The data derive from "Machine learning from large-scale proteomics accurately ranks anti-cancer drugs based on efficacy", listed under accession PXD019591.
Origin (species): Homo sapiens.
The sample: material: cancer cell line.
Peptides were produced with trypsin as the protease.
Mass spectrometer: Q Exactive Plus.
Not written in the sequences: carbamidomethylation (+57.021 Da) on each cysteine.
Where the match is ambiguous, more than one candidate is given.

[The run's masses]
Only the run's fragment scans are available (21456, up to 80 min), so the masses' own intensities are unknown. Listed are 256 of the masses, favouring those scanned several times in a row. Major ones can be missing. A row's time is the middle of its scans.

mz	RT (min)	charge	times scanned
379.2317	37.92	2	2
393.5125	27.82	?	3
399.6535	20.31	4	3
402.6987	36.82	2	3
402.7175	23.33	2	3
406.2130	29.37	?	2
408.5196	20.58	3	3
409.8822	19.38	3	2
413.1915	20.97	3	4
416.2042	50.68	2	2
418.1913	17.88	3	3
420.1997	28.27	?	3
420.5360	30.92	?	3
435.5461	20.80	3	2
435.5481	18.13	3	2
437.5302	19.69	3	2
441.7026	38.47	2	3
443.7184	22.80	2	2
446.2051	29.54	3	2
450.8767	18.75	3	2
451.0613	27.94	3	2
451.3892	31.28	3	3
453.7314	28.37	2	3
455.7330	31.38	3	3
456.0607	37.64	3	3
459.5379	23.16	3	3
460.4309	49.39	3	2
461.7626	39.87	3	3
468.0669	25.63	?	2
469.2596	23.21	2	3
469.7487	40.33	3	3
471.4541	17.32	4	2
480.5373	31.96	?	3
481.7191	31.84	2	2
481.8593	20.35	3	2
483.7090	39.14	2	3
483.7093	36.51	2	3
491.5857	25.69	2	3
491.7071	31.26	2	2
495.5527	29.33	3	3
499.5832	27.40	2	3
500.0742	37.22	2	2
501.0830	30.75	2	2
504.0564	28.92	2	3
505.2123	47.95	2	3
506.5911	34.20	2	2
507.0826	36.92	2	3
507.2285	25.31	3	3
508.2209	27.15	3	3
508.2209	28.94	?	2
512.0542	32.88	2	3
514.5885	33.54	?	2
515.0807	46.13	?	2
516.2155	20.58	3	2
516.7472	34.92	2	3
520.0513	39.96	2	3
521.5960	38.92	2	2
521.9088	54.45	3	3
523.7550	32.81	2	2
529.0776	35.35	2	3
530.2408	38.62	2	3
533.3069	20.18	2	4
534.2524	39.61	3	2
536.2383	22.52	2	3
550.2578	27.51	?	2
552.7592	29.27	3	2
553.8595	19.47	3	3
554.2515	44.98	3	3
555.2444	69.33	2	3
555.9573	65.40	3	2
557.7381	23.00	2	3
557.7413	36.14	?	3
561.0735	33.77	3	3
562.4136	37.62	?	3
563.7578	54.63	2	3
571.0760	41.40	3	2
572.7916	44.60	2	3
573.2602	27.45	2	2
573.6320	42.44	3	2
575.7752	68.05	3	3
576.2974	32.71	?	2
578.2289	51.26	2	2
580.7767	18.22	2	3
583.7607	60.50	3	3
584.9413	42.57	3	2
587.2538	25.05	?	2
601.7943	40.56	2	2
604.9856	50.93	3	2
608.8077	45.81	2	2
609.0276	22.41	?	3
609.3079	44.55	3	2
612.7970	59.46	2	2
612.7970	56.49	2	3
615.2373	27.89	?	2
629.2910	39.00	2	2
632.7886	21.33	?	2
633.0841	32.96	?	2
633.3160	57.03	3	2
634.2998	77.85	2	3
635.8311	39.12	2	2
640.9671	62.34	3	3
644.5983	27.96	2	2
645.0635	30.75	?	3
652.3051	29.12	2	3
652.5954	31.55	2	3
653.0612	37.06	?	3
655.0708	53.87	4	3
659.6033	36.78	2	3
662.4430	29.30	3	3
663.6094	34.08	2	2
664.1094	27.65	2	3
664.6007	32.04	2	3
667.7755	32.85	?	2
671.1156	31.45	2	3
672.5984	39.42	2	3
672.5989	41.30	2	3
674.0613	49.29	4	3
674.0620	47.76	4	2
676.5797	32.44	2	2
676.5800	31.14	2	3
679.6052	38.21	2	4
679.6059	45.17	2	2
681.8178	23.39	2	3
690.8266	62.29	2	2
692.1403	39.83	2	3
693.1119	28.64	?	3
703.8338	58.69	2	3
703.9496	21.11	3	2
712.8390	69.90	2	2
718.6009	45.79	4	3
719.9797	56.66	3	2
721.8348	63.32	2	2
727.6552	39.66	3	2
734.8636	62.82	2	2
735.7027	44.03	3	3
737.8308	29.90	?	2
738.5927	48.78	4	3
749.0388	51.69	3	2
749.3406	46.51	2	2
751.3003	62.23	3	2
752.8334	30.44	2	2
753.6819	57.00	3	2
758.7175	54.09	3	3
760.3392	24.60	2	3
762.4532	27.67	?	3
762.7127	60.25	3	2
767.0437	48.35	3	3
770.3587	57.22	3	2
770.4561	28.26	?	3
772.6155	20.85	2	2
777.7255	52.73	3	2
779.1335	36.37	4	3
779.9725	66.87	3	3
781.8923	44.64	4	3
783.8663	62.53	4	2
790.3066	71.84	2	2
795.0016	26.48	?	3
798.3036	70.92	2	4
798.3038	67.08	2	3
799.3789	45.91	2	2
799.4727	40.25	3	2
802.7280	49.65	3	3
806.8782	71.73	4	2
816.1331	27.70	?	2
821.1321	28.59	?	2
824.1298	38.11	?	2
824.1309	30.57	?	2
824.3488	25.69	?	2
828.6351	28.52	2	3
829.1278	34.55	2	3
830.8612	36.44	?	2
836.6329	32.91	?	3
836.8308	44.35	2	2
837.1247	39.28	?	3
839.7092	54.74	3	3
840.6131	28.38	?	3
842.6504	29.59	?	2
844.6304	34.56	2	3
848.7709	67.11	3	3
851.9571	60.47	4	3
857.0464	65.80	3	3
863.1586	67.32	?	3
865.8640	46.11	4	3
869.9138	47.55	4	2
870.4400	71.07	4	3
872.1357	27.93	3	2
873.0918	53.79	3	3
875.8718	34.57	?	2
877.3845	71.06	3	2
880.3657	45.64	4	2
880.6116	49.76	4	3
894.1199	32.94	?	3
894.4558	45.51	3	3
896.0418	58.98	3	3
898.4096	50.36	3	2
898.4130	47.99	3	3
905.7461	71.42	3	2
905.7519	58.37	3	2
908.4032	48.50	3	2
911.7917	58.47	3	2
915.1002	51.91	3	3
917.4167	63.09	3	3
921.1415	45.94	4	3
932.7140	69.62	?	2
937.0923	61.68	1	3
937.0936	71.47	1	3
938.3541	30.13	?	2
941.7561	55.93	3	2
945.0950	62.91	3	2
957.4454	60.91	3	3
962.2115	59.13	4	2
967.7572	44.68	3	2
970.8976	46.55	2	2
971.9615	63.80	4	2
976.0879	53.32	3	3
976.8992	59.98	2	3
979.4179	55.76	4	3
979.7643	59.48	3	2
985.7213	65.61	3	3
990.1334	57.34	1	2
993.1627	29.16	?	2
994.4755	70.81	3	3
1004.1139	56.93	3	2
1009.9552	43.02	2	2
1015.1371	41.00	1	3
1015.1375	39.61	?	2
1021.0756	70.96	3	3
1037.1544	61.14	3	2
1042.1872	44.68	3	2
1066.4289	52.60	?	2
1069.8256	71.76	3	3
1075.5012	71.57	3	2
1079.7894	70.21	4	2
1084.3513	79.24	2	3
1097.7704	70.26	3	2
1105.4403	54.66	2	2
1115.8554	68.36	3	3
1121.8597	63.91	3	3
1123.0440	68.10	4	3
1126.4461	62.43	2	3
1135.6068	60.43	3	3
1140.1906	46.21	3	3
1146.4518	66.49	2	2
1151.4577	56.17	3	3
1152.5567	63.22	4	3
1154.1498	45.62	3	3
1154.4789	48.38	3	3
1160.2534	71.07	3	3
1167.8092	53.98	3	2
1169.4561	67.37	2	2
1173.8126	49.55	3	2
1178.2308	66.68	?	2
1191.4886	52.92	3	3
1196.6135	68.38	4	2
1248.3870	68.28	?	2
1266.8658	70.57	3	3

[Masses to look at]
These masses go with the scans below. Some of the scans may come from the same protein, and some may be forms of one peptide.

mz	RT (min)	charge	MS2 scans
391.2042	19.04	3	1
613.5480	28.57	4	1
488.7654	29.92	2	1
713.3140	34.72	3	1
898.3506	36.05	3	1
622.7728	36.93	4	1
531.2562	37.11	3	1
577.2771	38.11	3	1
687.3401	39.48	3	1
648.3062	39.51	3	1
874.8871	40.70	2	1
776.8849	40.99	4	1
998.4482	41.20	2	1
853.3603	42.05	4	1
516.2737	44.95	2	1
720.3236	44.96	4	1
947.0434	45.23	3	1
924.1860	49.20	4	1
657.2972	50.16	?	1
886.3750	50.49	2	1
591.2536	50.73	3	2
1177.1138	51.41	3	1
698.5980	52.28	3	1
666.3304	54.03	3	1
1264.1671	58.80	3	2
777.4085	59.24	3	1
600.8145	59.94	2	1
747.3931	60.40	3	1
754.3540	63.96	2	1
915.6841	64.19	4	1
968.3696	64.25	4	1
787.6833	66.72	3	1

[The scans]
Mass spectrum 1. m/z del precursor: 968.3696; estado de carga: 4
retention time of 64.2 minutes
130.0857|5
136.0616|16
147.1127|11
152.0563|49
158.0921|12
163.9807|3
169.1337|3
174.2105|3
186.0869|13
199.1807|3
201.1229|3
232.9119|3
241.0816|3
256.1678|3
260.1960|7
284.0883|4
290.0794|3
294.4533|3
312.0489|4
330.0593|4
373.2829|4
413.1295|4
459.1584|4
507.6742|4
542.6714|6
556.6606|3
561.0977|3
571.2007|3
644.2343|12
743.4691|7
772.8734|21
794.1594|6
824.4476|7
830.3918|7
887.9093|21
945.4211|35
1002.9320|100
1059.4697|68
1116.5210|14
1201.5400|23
Top hit: MES(ph)EGGADDS(ph)AEEGDLLDDDDNEDRGDDQLELIK
Confidence: very likely
Identified fragments: 147.1127 -> y1 | 260.1960 -> y2 | 373.2829 -> y3 | 743.4691 -> y6 | 772.8734 -> y13++ | 830.3918 -> y14++ | 887.9093 -> y15++ | 945.4211 -> y16++ | 1002.9320 -> y17++ | 1059.4697 -> y18++ | 130.0857 -> y1-NH3 | 459.1584 -> b4-H3PO4 | 644.2343 -> b7-H3PO4 | 186.0869 -> internal-GGA

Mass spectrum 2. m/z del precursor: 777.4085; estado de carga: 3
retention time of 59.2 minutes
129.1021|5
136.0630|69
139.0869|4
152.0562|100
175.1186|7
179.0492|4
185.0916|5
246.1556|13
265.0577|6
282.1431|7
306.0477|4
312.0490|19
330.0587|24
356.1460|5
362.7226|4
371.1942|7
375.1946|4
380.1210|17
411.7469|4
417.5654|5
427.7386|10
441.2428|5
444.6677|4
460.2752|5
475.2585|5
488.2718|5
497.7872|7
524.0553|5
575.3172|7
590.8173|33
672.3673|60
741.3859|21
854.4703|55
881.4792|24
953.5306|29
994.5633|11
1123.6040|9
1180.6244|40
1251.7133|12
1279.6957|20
Top hit: LLSRPQDALEGVVLS(ph)PSLEAR
Confidence: near certain
Identified fragments: 175.1186 -> y1 | 246.1556 -> y2 | 375.1946 -> y3 | 575.3172 -> y5 | 672.3673 -> y6 | 881.4792 -> b8 | 441.2428 -> b8++ | 994.5633 -> b9 | 497.7872 -> b9++ | 1123.6040 -> b10 | 1180.6244 -> b11 | 590.8173 -> b11++ | 1279.6957 -> b12 | 741.3859 -> y7-H3PO4 | 371.1942 -> y7-H3PO4++ | 854.4703 -> y8-H3PO4 | 427.7386 -> y8-H3PO4++ | 953.5306 -> y9-H3PO4 | 185.0916 -> internal-PS | 265.0577 -> internal-S(ph)P

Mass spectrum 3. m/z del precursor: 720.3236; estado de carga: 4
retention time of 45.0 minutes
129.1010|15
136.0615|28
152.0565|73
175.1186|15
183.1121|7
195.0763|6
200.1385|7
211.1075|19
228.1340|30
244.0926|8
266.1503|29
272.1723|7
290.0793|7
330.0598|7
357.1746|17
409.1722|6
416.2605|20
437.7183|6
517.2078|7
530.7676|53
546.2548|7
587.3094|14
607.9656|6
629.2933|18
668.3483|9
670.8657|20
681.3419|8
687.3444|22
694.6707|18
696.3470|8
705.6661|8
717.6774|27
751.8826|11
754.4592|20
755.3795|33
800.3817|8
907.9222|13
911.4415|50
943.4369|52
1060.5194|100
Top hit: LNECIS(ph)PVANEM(ox)NHLPAHSHDLQR
Confidence: near certain
Identified fragments: 175.1186 -> y1 | 416.2605 -> y3 | 266.1503 -> y4++ | 668.3483 -> y5 | 755.3795 -> y6 | 1060.5194 -> y9 | 530.7676 -> y9++ | 587.3094 -> y10++ | 907.9222 -> y15++ | 943.4369 -> y16++ | 629.2933 -> y16+++ | 694.6707 -> y18+++ | 228.1340 -> b2 | 357.1746 -> b3 | 517.2078 -> b4 | 437.7183 -> y7-H2O++ | 911.4415 -> y16-CH4SO++ | 211.1075 -> b2-NH3 | 200.1385 -> a2 | 244.0926 -> internal-NE | 290.0793 -> internal-EC

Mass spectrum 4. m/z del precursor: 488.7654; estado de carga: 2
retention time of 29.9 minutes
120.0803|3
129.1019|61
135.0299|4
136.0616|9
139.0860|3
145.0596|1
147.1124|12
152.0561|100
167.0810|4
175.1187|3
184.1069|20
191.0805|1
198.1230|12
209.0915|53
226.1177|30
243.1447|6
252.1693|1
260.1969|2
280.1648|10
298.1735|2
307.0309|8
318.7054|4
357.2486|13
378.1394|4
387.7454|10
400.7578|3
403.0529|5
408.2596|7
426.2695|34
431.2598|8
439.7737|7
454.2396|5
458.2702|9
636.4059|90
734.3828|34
Top hit: NKPLS(ph)PIK
Confidence: near certain
Identified fragments: 147.1124 -> y1 | 260.1969 -> y2 | 357.2486 -> y3 | 734.3828 -> y6 | 243.1447 -> b2 | 129.1019 -> y1-H2O | 426.2695 -> y4-H3PO4 | 636.4059 -> y6-H3PO4 | 318.7054 -> y6-H3PO4++ | 226.1177 -> b2-NH3 | 439.7737 -> parent-H3PO4++ | 378.1394 -> internal-PLS(ph)

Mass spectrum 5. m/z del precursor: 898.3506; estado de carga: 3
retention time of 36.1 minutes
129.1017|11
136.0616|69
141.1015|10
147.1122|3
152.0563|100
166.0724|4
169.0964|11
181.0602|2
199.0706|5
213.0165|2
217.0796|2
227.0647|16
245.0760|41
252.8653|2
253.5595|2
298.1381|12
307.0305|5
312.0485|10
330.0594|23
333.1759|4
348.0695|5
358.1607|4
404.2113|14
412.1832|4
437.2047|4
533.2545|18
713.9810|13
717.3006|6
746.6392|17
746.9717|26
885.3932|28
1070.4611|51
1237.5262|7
Top hit: EDLPAENGETKTEES(ph)PAS(ph)DEAGEK
Confidence: likely
Also possible: EDLPAENGETKT(ph)EESPAS(ph)DEAGEK, long shot; EDLPAENGET(ph)KTEESPAS(ph)DEAGEK, long shot
Identified fragments, assuming the first: 147.1122 -> y1 | 333.1759 -> y3 | 404.2113 -> y4 | 533.2545 -> y5 | 245.0760 -> b2 | 358.1607 -> b3 | 129.1017 -> y1-H2O | 717.3006 -> y7-H3PO4 | 885.3932 -> y9-H3PO4 | 227.0647 -> b2-H2O | 437.2047 -> b4-H2O | 217.0796 -> a2 | 298.1381 -> internal-PAE | 412.1832 -> internal-PAEN

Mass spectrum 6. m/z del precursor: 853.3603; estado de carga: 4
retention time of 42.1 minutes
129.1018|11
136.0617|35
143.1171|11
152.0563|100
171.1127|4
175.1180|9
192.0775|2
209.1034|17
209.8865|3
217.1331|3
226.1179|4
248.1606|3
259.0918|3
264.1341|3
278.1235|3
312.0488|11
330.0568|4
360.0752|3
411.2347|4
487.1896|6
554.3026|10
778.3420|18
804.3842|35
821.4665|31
Top hit: AHS(ph)EKDQPPFGDSDDSVEADKSS(ph)PGIHLER
Confidence: toss-up
Also possible: AHS(ph)EKDQPPFGDSDDS(ph)VEADKSSPGIHLER, long shot; AHS(ph)EKDQPPFGDSDDSVEADKS(ph)SPGIHLER, long shot
Identified fragments, assuming the first: 175.1180 -> y1 | 554.3026 -> y4 | 821.4665 -> y7 | 411.2347 -> y7++ | 209.1034 -> b2 | 487.1896 -> b8++ | 278.1235 -> b3-H3PO4 | 778.3420 -> b7-H3PO4

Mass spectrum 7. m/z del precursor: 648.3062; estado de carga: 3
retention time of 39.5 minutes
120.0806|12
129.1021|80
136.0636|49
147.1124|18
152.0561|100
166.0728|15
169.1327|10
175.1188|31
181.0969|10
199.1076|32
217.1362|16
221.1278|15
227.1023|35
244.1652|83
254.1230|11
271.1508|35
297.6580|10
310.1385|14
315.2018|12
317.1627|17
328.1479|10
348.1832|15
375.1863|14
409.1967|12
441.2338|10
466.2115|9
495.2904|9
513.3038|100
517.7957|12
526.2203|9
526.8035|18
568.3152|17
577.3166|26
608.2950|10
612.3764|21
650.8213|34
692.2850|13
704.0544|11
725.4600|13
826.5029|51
Top hit: NRS(ph)SGKT(ph)PETLVPTAPK
Confidence: long shot
Also possible: NRS(ph)S(ph)GKTPETLVPTAPK, long shot; NRSS(ph)GKT(ph)PETLVPTAPK, long shot
Identified fragments, assuming the first: 147.1124 -> y1 | 244.1652 -> y2 | 315.2018 -> y3 | 513.3038 -> y5 | 612.3764 -> y6 | 725.4600 -> y7 | 826.5029 -> y8 | 526.8035 -> y10++ | 271.1508 -> b2 | 129.1021 -> y1-H2O | 495.2904 -> y5-H2O | 517.7957 -> y10-H2O++ | 568.3152 -> y11-H3PO4++ | 254.1230 -> b2-NH3 | 692.2850 -> b6-H2O | 181.0969 -> internal-PT-H2O | 199.1076 -> internal-PT | 227.1023 -> internal-PE | 310.1385 -> internal-PET-H2O | 328.1479 -> internal-PET | 441.2338 -> internal-PETL

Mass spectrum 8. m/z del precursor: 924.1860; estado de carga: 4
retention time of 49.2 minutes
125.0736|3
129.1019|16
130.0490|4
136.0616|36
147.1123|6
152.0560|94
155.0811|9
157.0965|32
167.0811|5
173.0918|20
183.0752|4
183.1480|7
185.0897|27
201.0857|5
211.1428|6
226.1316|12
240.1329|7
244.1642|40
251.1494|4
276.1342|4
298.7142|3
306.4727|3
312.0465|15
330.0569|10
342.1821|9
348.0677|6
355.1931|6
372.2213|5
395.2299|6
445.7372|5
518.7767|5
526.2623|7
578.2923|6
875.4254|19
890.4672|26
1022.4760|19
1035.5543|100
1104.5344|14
Top hit: EAPSPLM(ox)IHSPQMSQFQSLTHQS(ph)PPQQNVQPK
Confidence: long shot
Also possible: EAPS(ph)PLM(ox)IHSPQMSQFQSLTHQSPPQQNVQPK, long shot; EAPSPLM(ox)IHS(ph)PQMSQFQSLTHQSPPQQNVQPK, long shot; EAPSPLM(ox)IHSPQMSQFQS(ph)LTHQSPPQQNVQPK, long shot
Identified fragments, assuming the first: 147.1123 -> y1 | 244.1642 -> y2 | 372.2213 -> y3 | 1035.5543 -> y9 | 1022.4760 -> y17++ | 201.0857 -> b2 | 129.1019 -> y1-H2O | 355.1931 -> y3-NH3 | 183.0752 -> b2-H2O | 173.0918 -> a2 | 395.2299 -> internal-PSPL

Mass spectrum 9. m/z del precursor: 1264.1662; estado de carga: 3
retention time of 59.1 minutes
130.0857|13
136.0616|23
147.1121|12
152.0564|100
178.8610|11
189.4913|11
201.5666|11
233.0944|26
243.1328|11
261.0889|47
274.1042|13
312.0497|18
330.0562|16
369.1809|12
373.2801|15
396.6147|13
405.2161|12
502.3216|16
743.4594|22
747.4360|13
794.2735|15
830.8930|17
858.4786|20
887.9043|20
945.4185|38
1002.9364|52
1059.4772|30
Against scan 1, this peptide measures about 79.97 Da lighter. The peaks in common include that scan's y1, y3, y6, y15++, y16++, y17++ and y18++.
Top hit: MESEGGADDS(ph)AEEGDLLDDDDNEDRGDDQLELIK
Confidence: toss-up
Also possible: MES(ph)EGGADDSAEEGDLLDDDDNEDRGDDQLELIK, long shot
Identified fragments, assuming the first: 147.1121 -> y1 | 373.2801 -> y3 | 502.3216 -> y4 | 743.4594 -> y6 | 887.9043 -> y15++ | 945.4185 -> y16++ | 1002.9364 -> y17++ | 1059.4772 -> y18++ | 261.0889 -> b2 | 130.0857 -> y1-NH3 | 233.0944 -> a2 | 243.1328 -> internal-LE | 274.1042 -> internal-SEG

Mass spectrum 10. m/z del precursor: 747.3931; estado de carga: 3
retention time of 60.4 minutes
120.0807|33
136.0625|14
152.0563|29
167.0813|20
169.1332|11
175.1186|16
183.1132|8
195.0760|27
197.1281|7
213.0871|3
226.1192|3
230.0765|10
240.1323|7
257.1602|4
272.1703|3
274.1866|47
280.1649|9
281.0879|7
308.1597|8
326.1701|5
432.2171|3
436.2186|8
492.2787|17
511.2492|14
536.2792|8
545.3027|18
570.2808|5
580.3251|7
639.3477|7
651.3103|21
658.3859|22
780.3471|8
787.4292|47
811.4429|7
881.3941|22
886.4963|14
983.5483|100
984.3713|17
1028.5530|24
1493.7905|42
Top hit: IS(ph)PIQKPQGLDPVEILQER
Confidence: near certain
Identified fragments: 175.1186 -> y1 | 432.2171 -> y3 | 545.3027 -> y4 | 658.3859 -> y5 | 787.4292 -> y6 | 886.4963 -> y7 | 983.5483 -> y8 | 492.2787 -> y8++ | 1493.7905 -> y13 | 811.4429 -> y14++ | 281.0879 -> b2 | 183.1132 -> b2-H3PO4 | 280.1649 -> b3-H3PO4 | 580.3251 -> b11-H3PO4++ | 169.1332 -> internal-PV-CO | 197.1281 -> internal-PV | 213.0871 -> internal-DP | 226.1192 -> internal-PQ | 257.1602 -> internal-QK | 326.1701 -> internal-LDP | 511.2492 -> internal-PQGLD

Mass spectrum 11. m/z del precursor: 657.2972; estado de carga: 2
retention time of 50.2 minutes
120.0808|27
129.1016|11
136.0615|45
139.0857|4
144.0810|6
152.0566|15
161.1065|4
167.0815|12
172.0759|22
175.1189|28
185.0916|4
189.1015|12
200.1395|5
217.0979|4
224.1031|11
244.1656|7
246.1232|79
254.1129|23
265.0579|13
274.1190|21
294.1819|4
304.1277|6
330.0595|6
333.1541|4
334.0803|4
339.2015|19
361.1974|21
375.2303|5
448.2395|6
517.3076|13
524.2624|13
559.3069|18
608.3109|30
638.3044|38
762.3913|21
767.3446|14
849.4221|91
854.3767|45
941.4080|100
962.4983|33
Top hit: S(ph)PSISNMAALSR
Confidence: very likely
Identified fragments: 175.1189 -> y1 | 375.2303 -> y3 | 517.3076 -> y5 | 762.3913 -> y7 | 849.4221 -> y8 | 962.4983 -> y9 | 265.0579 -> b2 | 167.0815 -> b2-H3PO4 | 254.1129 -> b3-H3PO4 | 334.0803 -> b3-H2O | 608.3109 -> parent-H3PO4++ | 274.1190 -> internal-MAA

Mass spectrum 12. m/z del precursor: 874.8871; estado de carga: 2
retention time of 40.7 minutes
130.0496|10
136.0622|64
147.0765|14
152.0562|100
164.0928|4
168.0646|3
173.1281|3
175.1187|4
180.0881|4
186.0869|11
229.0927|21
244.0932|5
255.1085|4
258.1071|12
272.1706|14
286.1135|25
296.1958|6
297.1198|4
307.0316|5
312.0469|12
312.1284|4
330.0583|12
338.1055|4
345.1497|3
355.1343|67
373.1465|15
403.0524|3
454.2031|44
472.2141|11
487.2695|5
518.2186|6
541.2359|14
Top hit: (carb)-GQGSVSASVTEGQQNEQ
Confidence: toss-up
Identified fragments: 147.0765 -> y1 | 518.2186 -> y4 | 229.0927 -> b2 | 286.1135 -> b3 | 373.1465 -> b4 | 472.2141 -> b5 | 130.0496 -> y1-NH3 | 258.1071 -> y2-H2O | 355.1343 -> b4-H2O | 454.2031 -> b5-H2O | 541.2359 -> b6-H2O | 345.1497 -> a4 | 186.0869 -> internal-QG | 244.0932 -> internal-NE

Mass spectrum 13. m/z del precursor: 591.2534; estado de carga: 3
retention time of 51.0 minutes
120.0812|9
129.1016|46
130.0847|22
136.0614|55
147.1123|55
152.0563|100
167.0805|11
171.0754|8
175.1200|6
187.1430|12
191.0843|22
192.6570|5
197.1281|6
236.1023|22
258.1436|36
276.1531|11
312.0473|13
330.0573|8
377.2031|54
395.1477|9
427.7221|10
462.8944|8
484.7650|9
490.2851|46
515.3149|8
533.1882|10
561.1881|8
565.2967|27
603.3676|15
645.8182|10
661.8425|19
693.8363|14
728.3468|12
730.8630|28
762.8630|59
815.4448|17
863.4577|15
Top hit: MSS(ph)PCHIEM(ox)ILTEK
Confidence: very likely
Also possible: MS(ph)SPCHIEM(ox)ILTEK, long shot
Identified fragments, assuming the first: 147.1123 -> y1 | 276.1531 -> y2 | 377.2031 -> y3 | 490.2851 -> y4 | 603.3676 -> y5 | 565.2967 -> y9++ | 693.8363 -> y11++ | 462.8944 -> y11+++ | 129.1016 -> y1-H2O | 130.0847 -> y1-NH3 | 258.1436 -> y2-H2O | 815.4448 -> y7-CH4SO | 661.8425 -> y11-CH4SO++ | 728.3468 -> y12-H3PO4++ | 191.0843 -> a2 | 395.1477 -> internal-PCH

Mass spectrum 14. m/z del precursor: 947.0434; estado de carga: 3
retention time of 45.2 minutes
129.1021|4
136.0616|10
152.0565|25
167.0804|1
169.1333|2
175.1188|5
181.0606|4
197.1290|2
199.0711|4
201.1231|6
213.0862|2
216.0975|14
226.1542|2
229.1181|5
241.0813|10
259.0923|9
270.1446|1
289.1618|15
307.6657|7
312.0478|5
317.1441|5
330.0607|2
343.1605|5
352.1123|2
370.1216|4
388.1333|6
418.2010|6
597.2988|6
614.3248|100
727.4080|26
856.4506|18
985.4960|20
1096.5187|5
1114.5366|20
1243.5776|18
Top hit: SQTT(ph)TERDS(ph)DTDVEEEELPVENR
Confidence: long shot
Also possible: SQTTTERDS(ph)DT(ph)DVEEEELPVENR, long shot; SQTTT(ph)ERDS(ph)DTDVEEEELPVENR, long shot; SQTT(ph)TERDSDT(ph)DVEEEELPVENR, long shot
Identified fragments, assuming the first: 175.1188 -> y1 | 289.1618 -> y2 | 418.2010 -> y3 | 614.3248 -> y5 | 307.6657 -> y5++ | 727.4080 -> y6 | 856.4506 -> y7 | 985.4960 -> y8 | 1114.5366 -> y9 | 1243.5776 -> y10 | 216.0975 -> b2 | 317.1441 -> b3 | 597.2988 -> y5-NH3 | 1096.5187 -> y9-H2O | 199.0711 -> b2-NH3 | 169.1333 -> internal-PV-CO | 197.1290 -> internal-PV | 201.1231 -> internal-VE-CO | 229.1181 -> internal-VE | 241.0813 -> internal-EE-H2O | 259.0923 -> internal-EE | 343.1605 -> internal-VEN | 370.1216 -> internal-EEE-H2O | 388.1333 -> internal-EEE

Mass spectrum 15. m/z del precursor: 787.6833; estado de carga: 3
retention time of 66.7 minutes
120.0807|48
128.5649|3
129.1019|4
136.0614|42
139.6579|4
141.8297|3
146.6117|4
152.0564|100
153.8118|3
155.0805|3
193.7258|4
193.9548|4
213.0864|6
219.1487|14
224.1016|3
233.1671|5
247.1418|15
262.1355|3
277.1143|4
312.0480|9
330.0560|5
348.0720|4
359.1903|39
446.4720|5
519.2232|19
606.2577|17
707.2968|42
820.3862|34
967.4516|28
Top hit: VFEEATS(ph)PGPDLAFLTSCPDK
Confidence: likely
Also possible: VFEEAT(ph)SPGPDLAFLTSCPDK, long shot
Identified fragments, assuming the first: 262.1355 -> y2 | 359.1903 -> y3 | 519.2232 -> y4 | 606.2577 -> y5 | 707.2968 -> y6 | 820.3862 -> y7 | 967.4516 -> y8 | 247.1418 -> b2 | 129.1019 -> y1-H2O | 219.1487 -> a2 | 155.0805 -> internal-PG | 213.0864 -> internal-PD | 277.1143 -> internal-FE | 120.0807 -> F immonium

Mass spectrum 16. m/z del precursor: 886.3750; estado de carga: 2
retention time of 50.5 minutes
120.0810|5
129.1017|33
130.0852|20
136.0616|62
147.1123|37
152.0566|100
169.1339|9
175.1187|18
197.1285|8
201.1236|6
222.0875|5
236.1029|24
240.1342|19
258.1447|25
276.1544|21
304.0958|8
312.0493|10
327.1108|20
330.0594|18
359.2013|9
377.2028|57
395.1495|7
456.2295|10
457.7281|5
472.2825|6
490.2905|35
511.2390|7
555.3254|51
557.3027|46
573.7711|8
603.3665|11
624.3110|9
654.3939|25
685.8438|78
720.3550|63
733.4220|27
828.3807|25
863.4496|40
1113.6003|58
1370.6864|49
Same neutral mass as scan 13, in a different charge state. A modification may sit on another residue here, which would move the fragments between the two sites. Shared peaks include scan 13's y1, y2, y3, y4 and y5.
Top hit: M(ox)SS(ph)PCHIEMILTEK
Confidence: very likely
Identified fragments: 147.1123 -> y1 | 276.1544 -> y2 | 377.2028 -> y3 | 490.2905 -> y4 | 603.3665 -> y5 | 863.4496 -> y7 | 1113.6003 -> y9 | 557.3027 -> y9++ | 1370.6864 -> y11 | 685.8438 -> y11++ | 129.1017 -> y1-H2O | 130.0852 -> y1-NH3 | 258.1447 -> y2-H2O | 472.2825 -> y4-H2O | 720.3550 -> y12-H3PO4++ | 304.0958 -> b3-H3PO4 | 395.1495 -> internal-PCH

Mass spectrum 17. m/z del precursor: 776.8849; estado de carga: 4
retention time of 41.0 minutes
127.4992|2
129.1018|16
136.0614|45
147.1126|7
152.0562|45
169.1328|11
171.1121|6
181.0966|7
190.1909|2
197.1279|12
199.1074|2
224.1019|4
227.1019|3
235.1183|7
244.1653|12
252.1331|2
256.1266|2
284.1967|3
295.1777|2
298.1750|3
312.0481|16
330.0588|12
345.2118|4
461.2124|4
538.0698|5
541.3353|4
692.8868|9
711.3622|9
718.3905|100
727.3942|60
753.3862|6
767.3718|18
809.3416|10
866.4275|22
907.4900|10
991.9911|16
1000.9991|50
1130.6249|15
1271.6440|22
Top hit: SSVKT(ph)PEPVVPTAPEPHPTTSTDQPVTPK
Confidence: toss-up
Also possible: SS(ph)VKTPEPVVPTAPEPHPTTSTDQPVTPK, long shot; S(ph)SVKTPEPVVPTAPEPHPTTSTDQPVTPK, long shot
Identified fragments, assuming the first: 147.1126 -> y1 | 244.1653 -> y2 | 345.2118 -> y3 | 541.3353 -> y5 | 1271.6440 -> y12 | 753.3862 -> y14++ | 866.4275 -> y16++ | 1000.9991 -> y19++ | 809.3416 -> b7 | 129.1018 -> y1-H2O | 991.9911 -> y19-H2O++ | 256.1266 -> b3-H2O | 711.3622 -> b7-H3PO4 | 907.4900 -> b9-H3PO4 | 298.1750 -> internal-VPT | 461.2124 -> internal-PEPH

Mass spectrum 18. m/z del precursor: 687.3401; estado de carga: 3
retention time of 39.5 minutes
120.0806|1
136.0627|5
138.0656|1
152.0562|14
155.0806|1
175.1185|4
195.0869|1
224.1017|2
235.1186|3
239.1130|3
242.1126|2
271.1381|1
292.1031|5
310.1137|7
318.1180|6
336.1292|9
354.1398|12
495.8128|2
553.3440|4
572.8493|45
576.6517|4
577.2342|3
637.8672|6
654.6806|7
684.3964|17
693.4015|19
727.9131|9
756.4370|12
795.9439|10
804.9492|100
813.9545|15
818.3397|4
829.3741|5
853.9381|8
Top hit: DTHPGS(ph)PGSPGPALRPLPAR
Confidence: toss-up
Also possible: DTHPGSPGS(ph)PGPALRPLPAR, long shot
Identified fragments, assuming the first: 175.1185 -> y1 | 553.3440 -> y5 | 495.8128 -> y9++ | 572.8493 -> y11++ | 693.4015 -> y14++ | 853.9381 -> y17++ | 354.1398 -> b3 | 684.3964 -> y14-H2O++ | 727.9131 -> y15-H3PO4++ | 804.9492 -> y17-H3PO4++ | 336.1292 -> b3-H2O | 577.2342 -> b6-H3PO4 | 818.3397 -> b9-H3PO4 | 654.6806 -> parent-H3PO4+++ | 155.0806 -> internal-PG | 224.1017 -> internal-PGS-H2O | 235.1186 -> internal-HP | 239.1130 -> internal-TH | 242.1126 -> internal-PGS

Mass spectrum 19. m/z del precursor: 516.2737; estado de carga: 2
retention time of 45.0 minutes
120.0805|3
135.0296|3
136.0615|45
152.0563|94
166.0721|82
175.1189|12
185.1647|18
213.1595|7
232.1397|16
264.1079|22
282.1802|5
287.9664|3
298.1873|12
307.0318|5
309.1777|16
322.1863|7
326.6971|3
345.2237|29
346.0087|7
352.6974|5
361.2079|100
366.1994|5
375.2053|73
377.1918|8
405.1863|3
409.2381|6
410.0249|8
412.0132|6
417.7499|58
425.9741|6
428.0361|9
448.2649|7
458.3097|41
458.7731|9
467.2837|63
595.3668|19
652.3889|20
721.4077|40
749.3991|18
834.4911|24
Top hit: VLS(ph)GHLLGR
Confidence: near certain
Identified fragments: 175.1189 -> y1 | 232.1397 -> y2 | 345.2237 -> y3 | 458.3097 -> y4 | 595.3668 -> y5 | 298.1873 -> y5++ | 652.3889 -> y6 | 326.6971 -> y6++ | 213.1595 -> b2 | 721.4077 -> y7-H3PO4 | 361.2079 -> y7-H3PO4++ | 834.4911 -> y8-H3PO4 | 417.7499 -> y8-H3PO4++ | 282.1802 -> b3-H3PO4 | 185.1647 -> a2 | 467.2837 -> parent-H3PO4++

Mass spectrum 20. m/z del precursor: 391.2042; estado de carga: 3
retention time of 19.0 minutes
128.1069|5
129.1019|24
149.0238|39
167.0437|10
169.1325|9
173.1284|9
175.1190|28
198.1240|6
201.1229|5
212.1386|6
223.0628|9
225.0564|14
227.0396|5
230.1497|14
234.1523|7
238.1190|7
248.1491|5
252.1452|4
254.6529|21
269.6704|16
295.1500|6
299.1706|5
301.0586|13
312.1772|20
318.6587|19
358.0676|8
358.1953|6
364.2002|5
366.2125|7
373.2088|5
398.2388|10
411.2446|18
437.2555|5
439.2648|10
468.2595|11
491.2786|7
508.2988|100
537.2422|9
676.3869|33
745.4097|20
Top hit: VTKS(ph)PAPVHR
Confidence: near certain
Identified fragments: 175.1190 -> y1 | 312.1772 -> y2 | 411.2446 -> y3 | 508.2988 -> y4 | 254.6529 -> y4++ | 676.3869 -> y6 | 201.1229 -> b2 | 295.1500 -> y2-NH3 | 745.4097 -> y7-H3PO4 | 373.2088 -> y7-H3PO4++ | 437.2555 -> y8-H3PO4++ | 398.2388 -> b4-H3PO4 | 248.1491 -> b5-H3PO4++ | 173.1284 -> a2 | 212.1386 -> internal-TK-H2O | 230.1497 -> internal-TK

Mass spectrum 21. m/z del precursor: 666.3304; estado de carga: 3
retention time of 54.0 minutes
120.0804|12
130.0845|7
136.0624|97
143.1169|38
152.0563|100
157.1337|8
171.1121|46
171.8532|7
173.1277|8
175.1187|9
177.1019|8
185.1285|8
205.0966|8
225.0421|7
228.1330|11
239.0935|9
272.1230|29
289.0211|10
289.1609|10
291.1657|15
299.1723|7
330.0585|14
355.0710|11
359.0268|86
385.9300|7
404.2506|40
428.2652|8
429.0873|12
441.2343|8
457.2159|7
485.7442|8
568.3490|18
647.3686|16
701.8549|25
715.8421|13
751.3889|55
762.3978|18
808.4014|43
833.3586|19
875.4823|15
Top hit: VALNVS(ph)CANLLDKDIGSK
Confidence: near certain
Identified fragments: 291.1657 -> y3 | 404.2506 -> y4 | 647.3686 -> y6 | 762.3978 -> y7 | 875.4823 -> y8 | 171.1121 -> b2 | 130.0845 -> y1-NH3 | 701.8549 -> y13-H3PO4++ | 751.3889 -> y14-H3PO4++ | 808.4014 -> y15-H3PO4++ | 143.1169 -> a2 | 299.1723 -> internal-ALN

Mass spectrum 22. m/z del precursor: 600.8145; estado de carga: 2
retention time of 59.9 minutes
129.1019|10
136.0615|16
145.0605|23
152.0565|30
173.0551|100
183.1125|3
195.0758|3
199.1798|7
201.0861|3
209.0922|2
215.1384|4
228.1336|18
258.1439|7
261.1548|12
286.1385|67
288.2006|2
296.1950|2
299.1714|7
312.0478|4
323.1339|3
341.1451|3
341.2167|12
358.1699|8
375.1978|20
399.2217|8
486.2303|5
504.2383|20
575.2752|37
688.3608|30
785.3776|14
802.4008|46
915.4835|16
Top hit: (carb)-ELLNLAENNK
Confidence: very likely
Identified fragments: 261.1548 -> y2 | 375.1978 -> y3 | 504.2383 -> y4 | 575.2752 -> y5 | 688.3608 -> y6 | 802.4008 -> y7 | 915.4835 -> y8 | 173.0551 -> b1 | 286.1385 -> b2 | 399.2217 -> b3 | 129.1019 -> y1-H2O | 358.1699 -> y3-NH3 | 486.2303 -> y4-H2O | 785.3776 -> y7-NH3 | 145.0605 -> a1 | 258.1439 -> a2 | 201.0861 -> internal-AE | 228.1336 -> internal-LN | 299.1714 -> internal-NLA | 341.2167 -> internal-LLN

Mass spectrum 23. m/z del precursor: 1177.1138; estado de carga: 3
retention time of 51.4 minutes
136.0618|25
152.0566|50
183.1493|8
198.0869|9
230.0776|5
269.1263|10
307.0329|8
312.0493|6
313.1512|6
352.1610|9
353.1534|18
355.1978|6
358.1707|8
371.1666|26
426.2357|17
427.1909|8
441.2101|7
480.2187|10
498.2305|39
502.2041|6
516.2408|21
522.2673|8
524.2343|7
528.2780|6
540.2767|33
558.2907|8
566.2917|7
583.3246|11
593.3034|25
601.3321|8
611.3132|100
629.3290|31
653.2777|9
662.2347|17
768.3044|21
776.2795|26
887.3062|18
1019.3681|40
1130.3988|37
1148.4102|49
Top hit: GASAATGIPLES(ph)DEDSNDNDNDIENENCMHTN
Confidence: toss-up
Also possible: GASAATGIPLESDEDS(ph)NDNDNDIENENCMHTN, toss-up
Identified fragments, assuming the first: 371.1666 -> y3 | 502.2041 -> y4 | 662.2347 -> y5 | 776.2795 -> y6 | 1019.3681 -> y8 | 1148.4102 -> y9 | 358.1707 -> b5 | 516.2408 -> b7 | 629.3290 -> b8 | 353.1534 -> y3-H2O | 887.3062 -> y7-H2O | 1130.3988 -> y9-H2O | 198.0869 -> b3-H2O | 269.1263 -> b4-H2O | 441.2101 -> b6-H2O | 498.2305 -> b7-H2O | 611.3132 -> b8-H2O | 601.3321 -> a8 | 230.0776 -> internal-ND

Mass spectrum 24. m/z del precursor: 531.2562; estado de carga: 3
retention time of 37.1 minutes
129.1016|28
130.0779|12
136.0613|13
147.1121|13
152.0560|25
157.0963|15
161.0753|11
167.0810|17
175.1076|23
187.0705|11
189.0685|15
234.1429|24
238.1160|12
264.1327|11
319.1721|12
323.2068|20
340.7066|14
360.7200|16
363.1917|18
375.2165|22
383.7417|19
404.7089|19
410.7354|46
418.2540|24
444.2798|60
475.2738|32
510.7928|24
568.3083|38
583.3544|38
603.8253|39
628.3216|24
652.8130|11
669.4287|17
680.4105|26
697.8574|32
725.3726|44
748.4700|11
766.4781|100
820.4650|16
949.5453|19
Top hit: VGMADANS(ph)PPKPLSK
Confidence: near certain
Identified fragments: 147.1121 -> y1 | 234.1429 -> y2 | 444.2798 -> y4 | 669.4287 -> y6 | 766.4781 -> y7 | 383.7417 -> y7++ | 652.8130 -> y12++ | 157.0963 -> b2 | 748.4700 -> y7-H2O | 418.2540 -> y8-H3PO4++ | 949.5453 -> y9-H3PO4 | 475.2738 -> y9-H3PO4++ | 510.7928 -> y10-H3PO4++ | 568.3083 -> y11-H3PO4++ | 603.8253 -> y12-H3PO4++ | 697.8574 -> y14-H3PO4++ | 129.1016 -> a2 | 161.0753 -> internal-GM-CO | 187.0705 -> internal-AD | 189.0685 -> internal-GM | 323.2068 -> internal-PPK

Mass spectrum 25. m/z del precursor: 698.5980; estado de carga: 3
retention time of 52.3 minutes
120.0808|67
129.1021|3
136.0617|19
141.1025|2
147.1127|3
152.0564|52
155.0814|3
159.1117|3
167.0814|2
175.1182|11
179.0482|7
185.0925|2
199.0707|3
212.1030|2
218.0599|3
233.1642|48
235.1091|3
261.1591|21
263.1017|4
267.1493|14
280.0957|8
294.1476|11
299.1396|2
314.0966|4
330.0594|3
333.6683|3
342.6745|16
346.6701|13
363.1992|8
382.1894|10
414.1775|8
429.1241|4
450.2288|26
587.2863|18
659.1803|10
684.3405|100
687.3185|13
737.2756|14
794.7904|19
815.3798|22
Top hit: IFFDT(ph)DDDDDMPHSTSR
Confidence: near certain
Identified fragments: 175.1182 -> y1 | 363.1992 -> y3 | 450.2288 -> y4 | 587.2863 -> y5 | 294.1476 -> y5++ | 684.3405 -> y6 | 342.6745 -> y6++ | 815.3798 -> y7 | 261.1591 -> b2 | 333.6683 -> y6-H2O++ | 737.2756 -> y13-H3PO4++ | 794.7904 -> y14-H3PO4++ | 233.1642 -> a2 | 235.1091 -> internal-FD-CO | 263.1017 -> internal-FD | 120.0808 -> F immonium

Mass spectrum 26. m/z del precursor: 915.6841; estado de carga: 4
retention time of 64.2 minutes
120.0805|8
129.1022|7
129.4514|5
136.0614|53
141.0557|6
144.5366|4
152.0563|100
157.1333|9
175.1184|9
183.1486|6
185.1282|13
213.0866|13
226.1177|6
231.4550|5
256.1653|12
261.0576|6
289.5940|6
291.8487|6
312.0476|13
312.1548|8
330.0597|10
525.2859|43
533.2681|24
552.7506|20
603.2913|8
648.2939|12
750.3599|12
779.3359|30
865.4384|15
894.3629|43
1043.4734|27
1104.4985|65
Top hit: LAALKDEPQT(ph)VPDVPSFGESPPLSPIDMDTQER
Confidence: toss-up
Also possible: LAALKDEPQTVPDVPSFGES(ph)PPLSPIDMDTQER, long shot; LAALKDEPQTVPDVPSFGESPPLS(ph)PIDMDTQER, long shot; LAALKDEPQTVPDVPS(ph)FGESPPLSPIDMDTQER, long shot
Identified fragments, assuming the first: 175.1184 -> y1 | 533.2681 -> y4 | 648.2939 -> y5 | 779.3359 -> y6 | 894.3629 -> y7 | 1104.4985 -> y9 | 552.7506 -> y9++ | 185.1282 -> b2 | 256.1653 -> b3 | 1043.4734 -> y19-NH3++ | 525.2859 -> b10-H3PO4++ | 157.1333 -> a2 | 213.0866 -> internal-PD | 226.1177 -> internal-PQ | 312.1548 -> internal-VPD | 120.0805 -> F immonium

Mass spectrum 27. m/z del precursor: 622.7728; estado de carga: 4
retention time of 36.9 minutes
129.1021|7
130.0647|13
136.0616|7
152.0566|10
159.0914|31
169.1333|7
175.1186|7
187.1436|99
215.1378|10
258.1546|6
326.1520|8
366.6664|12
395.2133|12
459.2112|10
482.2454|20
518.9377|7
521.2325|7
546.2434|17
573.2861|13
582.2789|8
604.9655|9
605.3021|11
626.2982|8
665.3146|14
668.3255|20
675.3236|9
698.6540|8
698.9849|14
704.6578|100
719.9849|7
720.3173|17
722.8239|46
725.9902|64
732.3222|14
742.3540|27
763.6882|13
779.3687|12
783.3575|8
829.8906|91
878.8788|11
Top hit: TLDS(ph)DEERPRPAPPDWSHM(ox)R
Confidence: very likely
Also possible: T(ph)LDSDEERPRPAPPDWSHM(ox)R, long shot
Identified fragments, assuming the first: 175.1186 -> y1 | 459.2112 -> y3 | 546.2434 -> y4 | 732.3222 -> y5 | 366.6664 -> y5++ | 521.2325 -> y8++ | 626.2982 -> y15+++ | 215.1378 -> b2 | 878.8788 -> b15++ | 258.1546 -> y2-CH4SO | 395.2133 -> y3-CH4SO | 482.2454 -> y4-CH4SO | 668.3255 -> y5-CH4SO | 675.3236 -> b12-H3PO4++ | 829.8906 -> b15-H3PO4++ | 187.1436 -> a2 | 159.0914 -> W immonium

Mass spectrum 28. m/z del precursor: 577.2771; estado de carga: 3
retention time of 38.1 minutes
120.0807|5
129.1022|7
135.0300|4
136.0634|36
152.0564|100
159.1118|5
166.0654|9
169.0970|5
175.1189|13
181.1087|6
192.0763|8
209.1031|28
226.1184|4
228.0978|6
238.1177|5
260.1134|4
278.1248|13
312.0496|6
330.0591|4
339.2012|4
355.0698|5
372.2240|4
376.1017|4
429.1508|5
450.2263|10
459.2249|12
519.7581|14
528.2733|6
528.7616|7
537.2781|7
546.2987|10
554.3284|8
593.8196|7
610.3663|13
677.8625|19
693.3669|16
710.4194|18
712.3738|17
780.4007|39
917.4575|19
Top hit: AHS(ph)PALGVHSFSGVQR
Confidence: near certain
Identified fragments: 175.1189 -> y1 | 546.2987 -> y5 | 693.3669 -> y6 | 780.4007 -> y7 | 917.4575 -> y8 | 537.2781 -> y10++ | 593.8196 -> y11++ | 677.8625 -> y13++ | 209.1031 -> b2 | 376.1017 -> b3 | 450.2263 -> y8-H2O++ | 528.2733 -> y10-H2O++ | 528.7616 -> y10-NH3++ | 712.3738 -> y14-H3PO4++ | 278.1248 -> b3-H3PO4 | 181.1087 -> a2 | 169.0970 -> internal-PA | 339.2012 -> internal-PALG | 120.0807 -> F immonium

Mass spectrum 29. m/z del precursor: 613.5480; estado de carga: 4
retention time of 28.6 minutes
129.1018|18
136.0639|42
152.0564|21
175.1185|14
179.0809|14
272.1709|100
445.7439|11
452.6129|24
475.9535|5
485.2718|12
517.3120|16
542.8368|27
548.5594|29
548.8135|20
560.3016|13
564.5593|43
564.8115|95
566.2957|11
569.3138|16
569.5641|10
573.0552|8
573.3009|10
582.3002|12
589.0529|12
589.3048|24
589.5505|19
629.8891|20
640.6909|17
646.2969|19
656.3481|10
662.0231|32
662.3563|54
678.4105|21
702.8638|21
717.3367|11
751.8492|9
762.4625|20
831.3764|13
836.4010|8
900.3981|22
Top hit: RVGM(ox)ADANS(ph)PPKPLSKPRT(ph)PR
Confidence: likely
Also possible: RVGM(ox)ADANS(ph)PPKPLS(ph)KPRTPR, long shot
Identified fragments, assuming the first: 175.1185 -> y1 | 272.1709 -> y2 | 485.2718 -> y12+++ | 646.2969 -> b6 | 717.3367 -> b7 | 831.3764 -> b8 | 517.3120 -> y9-H3PO4++ | 629.8891 -> y11-H3PO4++ | 678.4105 -> y12-H3PO4++ | 582.3002 -> b6-CH4SO | 900.3981 -> b9-H3PO4 | 589.0529 -> parent-H3PO4++++ | 589.3048 -> parent-H3PO4++++ 13C | 589.5505 -> parent-H3PO4++++ 13C2

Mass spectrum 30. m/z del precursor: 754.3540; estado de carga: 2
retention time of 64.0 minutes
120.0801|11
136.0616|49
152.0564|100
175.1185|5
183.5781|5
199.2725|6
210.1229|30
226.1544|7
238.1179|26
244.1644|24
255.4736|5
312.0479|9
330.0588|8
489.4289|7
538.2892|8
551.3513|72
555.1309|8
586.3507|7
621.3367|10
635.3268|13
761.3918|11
Top hit: not identified

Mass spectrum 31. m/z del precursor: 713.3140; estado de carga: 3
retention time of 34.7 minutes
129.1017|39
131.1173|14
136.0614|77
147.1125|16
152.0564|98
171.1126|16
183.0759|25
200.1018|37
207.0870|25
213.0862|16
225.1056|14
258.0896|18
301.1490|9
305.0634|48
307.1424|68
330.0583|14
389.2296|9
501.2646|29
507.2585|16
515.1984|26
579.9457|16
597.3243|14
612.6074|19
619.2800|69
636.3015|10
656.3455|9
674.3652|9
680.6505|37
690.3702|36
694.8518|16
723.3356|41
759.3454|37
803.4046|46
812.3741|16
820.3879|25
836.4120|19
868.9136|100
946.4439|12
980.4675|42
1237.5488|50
Top hit: HS(ph)PIKEEPCGSLSETVCK
Confidence: near certain
Identified fragments: 147.1125 -> y1 | 307.1424 -> y2 | 507.2585 -> y4 | 636.3015 -> y5 | 723.3356 -> y6 | 836.4120 -> y7 | 980.4675 -> y9 | 1237.5488 -> y11 | 619.2800 -> y11++ | 812.3741 -> y14++ | 868.9136 -> y15++ | 305.0634 -> b2 | 515.1984 -> b4 | 129.1017 -> y1-H2O | 207.0870 -> b2-H3PO4 | 674.3652 -> b6-H3PO4 | 803.4046 -> b7-H3PO4 | 680.6505 -> parent-H3PO4+++ | 258.0896 -> internal-PC | 597.3243 -> internal-PIKEE

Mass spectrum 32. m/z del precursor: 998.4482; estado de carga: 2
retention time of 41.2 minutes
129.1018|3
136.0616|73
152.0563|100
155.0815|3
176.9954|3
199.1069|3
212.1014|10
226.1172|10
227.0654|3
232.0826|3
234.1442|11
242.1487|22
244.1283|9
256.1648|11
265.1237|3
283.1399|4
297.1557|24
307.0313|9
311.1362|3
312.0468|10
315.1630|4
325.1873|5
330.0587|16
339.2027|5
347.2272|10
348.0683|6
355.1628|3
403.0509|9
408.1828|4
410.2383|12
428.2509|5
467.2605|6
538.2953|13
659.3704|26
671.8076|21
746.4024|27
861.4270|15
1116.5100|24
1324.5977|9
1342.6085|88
Top hit: AALQTAPES(ph)ADDSPSQLSK
Confidence: very likely
Identified fragments: 234.1442 -> y2 | 347.2272 -> y3 | 659.3704 -> y6 | 746.4024 -> y7 | 861.4270 -> y8 | 256.1648 -> b3 | 129.1018 -> y1-H2O | 1116.5100 -> y11-H3PO4 | 1342.6085 -> y13-H3PO4 | 671.8076 -> y13-H3PO4++ | 467.2605 -> b5-H2O | 538.2953 -> b6-H2O | 242.1487 -> internal-LQ

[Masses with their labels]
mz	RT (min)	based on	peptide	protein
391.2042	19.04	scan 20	VTKS(ph)PAPVHR	EIF4ENIF1
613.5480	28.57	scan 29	RVGM(ox)ADANS(ph)PPKPLSKPRT(ph)PR (site uncertain)	DNMT1
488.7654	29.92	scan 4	NKPLS(ph)PIK	RFC1
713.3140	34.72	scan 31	HS(ph)PIKEEPCGSLSETVCK	MSL1
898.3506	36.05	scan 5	EDLPAENGETKTEES(ph)PAS(ph)DEAGEK (site uncertain)	HMGN1
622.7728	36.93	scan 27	TLDS(ph)DEERPRPAPPDWSHM(ox)R (site uncertain)	HIRIP3
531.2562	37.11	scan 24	VGMADANS(ph)PPKPLSK	DNMT1
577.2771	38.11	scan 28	AHS(ph)PALGVHSFSGVQR	ANAPC1
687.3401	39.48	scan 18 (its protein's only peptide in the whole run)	DTHPGS(ph)PGSPGPALRPLPAR (site uncertain)	ZNF444 (rests on one peptide)
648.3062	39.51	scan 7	NRS(ph)SGKT(ph)PETLVPTAPK (site uncertain)	MDC1
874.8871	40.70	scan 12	(carb)-GQGSVSASVTEGQQNEQ (only a guess)	SEC13, if the peptide is right
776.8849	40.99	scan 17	SSVKT(ph)PEPVVPTAPEPHPTTSTDQPVTPK (site uncertain)	MDC1
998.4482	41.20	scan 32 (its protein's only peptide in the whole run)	AALQTAPES(ph)ADDSPSQLSK	FOXO3 (rests on one peptide)
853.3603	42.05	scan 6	AHS(ph)EKDQPPFGDSDDSVEADKSS(ph)PGIHLER (only a guess)	MDC1, if the peptide is right
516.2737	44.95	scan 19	VLS(ph)GHLLGR	AGPS
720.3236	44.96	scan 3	LNECIS(ph)PVANEM(ox)NHLPAHSHDLQR	SP100
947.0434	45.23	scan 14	SQTT(ph)TERDS(ph)DTDVEEEELPVENR (only a guess)	MDC1, if the peptide is right
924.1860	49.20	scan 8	EAPSPLM(ox)IHSPQMSQFQSLTHQS(ph)PPQQNVQPK (only a guess)	BRD4, if the peptide is right
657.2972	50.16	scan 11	S(ph)PSISNMAALSR	ANAPC1
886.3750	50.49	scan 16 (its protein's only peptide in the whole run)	M(ox)SS(ph)PCHIEMILTEK	RPL17 (rests on one peptide)
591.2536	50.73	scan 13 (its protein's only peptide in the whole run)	MSS(ph)PCHIEM(ox)ILTEK (site uncertain)	RPL17 (rests on one peptide)
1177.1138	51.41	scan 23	GASAATGIPLES(ph)DEDSNDNDNDIENENCMHTN (site uncertain)	USP15
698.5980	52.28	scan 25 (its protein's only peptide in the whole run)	IFFDT(ph)DDDDDMPHSTSR	PJA1 (rests on one peptide)
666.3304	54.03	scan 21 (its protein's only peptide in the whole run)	VALNVS(ph)CANLLDKDIGSK	CPNE3 (rests on one peptide)
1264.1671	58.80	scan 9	MESEGGADDS(ph)AEEGDLLDDDDNEDRGDDQLELIK (site uncertain)	HNRNPC
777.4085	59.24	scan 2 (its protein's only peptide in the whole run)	LLSRPQDALEGVVLS(ph)PSLEAR	ATAD3A (rests on one peptide)
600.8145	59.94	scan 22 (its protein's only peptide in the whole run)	(carb)-ELLNLAENNK	TATDN1 (rests on one peptide)
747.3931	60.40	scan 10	IS(ph)PIQKPQGLDPVEILQER	SMARCA2
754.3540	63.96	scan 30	not assigned	-
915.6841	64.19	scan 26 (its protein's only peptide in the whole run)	LAALKDEPQT(ph)VPDVPSFGESPPLSPIDMDTQER (site uncertain)	JUND (rests on one peptide)
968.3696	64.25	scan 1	MES(ph)EGGADDS(ph)AEEGDLLDDDDNEDRGDDQLELIK	HNRNPC
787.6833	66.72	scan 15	VFEEATS(ph)PGPDLAFLTSCPDK (site uncertain)	FAM117A

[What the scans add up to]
- Scans 7 and 17: 2 peptides of Mediator of DNA damage checkpoint protein 1 (MDC1, Q14676). These scans cover residues 1397-1413 and 1604-1632 of its 2089 residues. Scans 6 and 14 may belong here too.
- Scans 11 and 28: 2 peptides of Anaphase-promoting complex subunit 1 (ANAPC1, Q9H1A4). These scans cover residues 341-368 of its 1944 residues.
- Scans 24 and 29: 2 peptides of DNA (cytosine-5)-methyltransferase 1 (DNMT1, P26358). These scans cover residues 119-139 of its 1616 residues.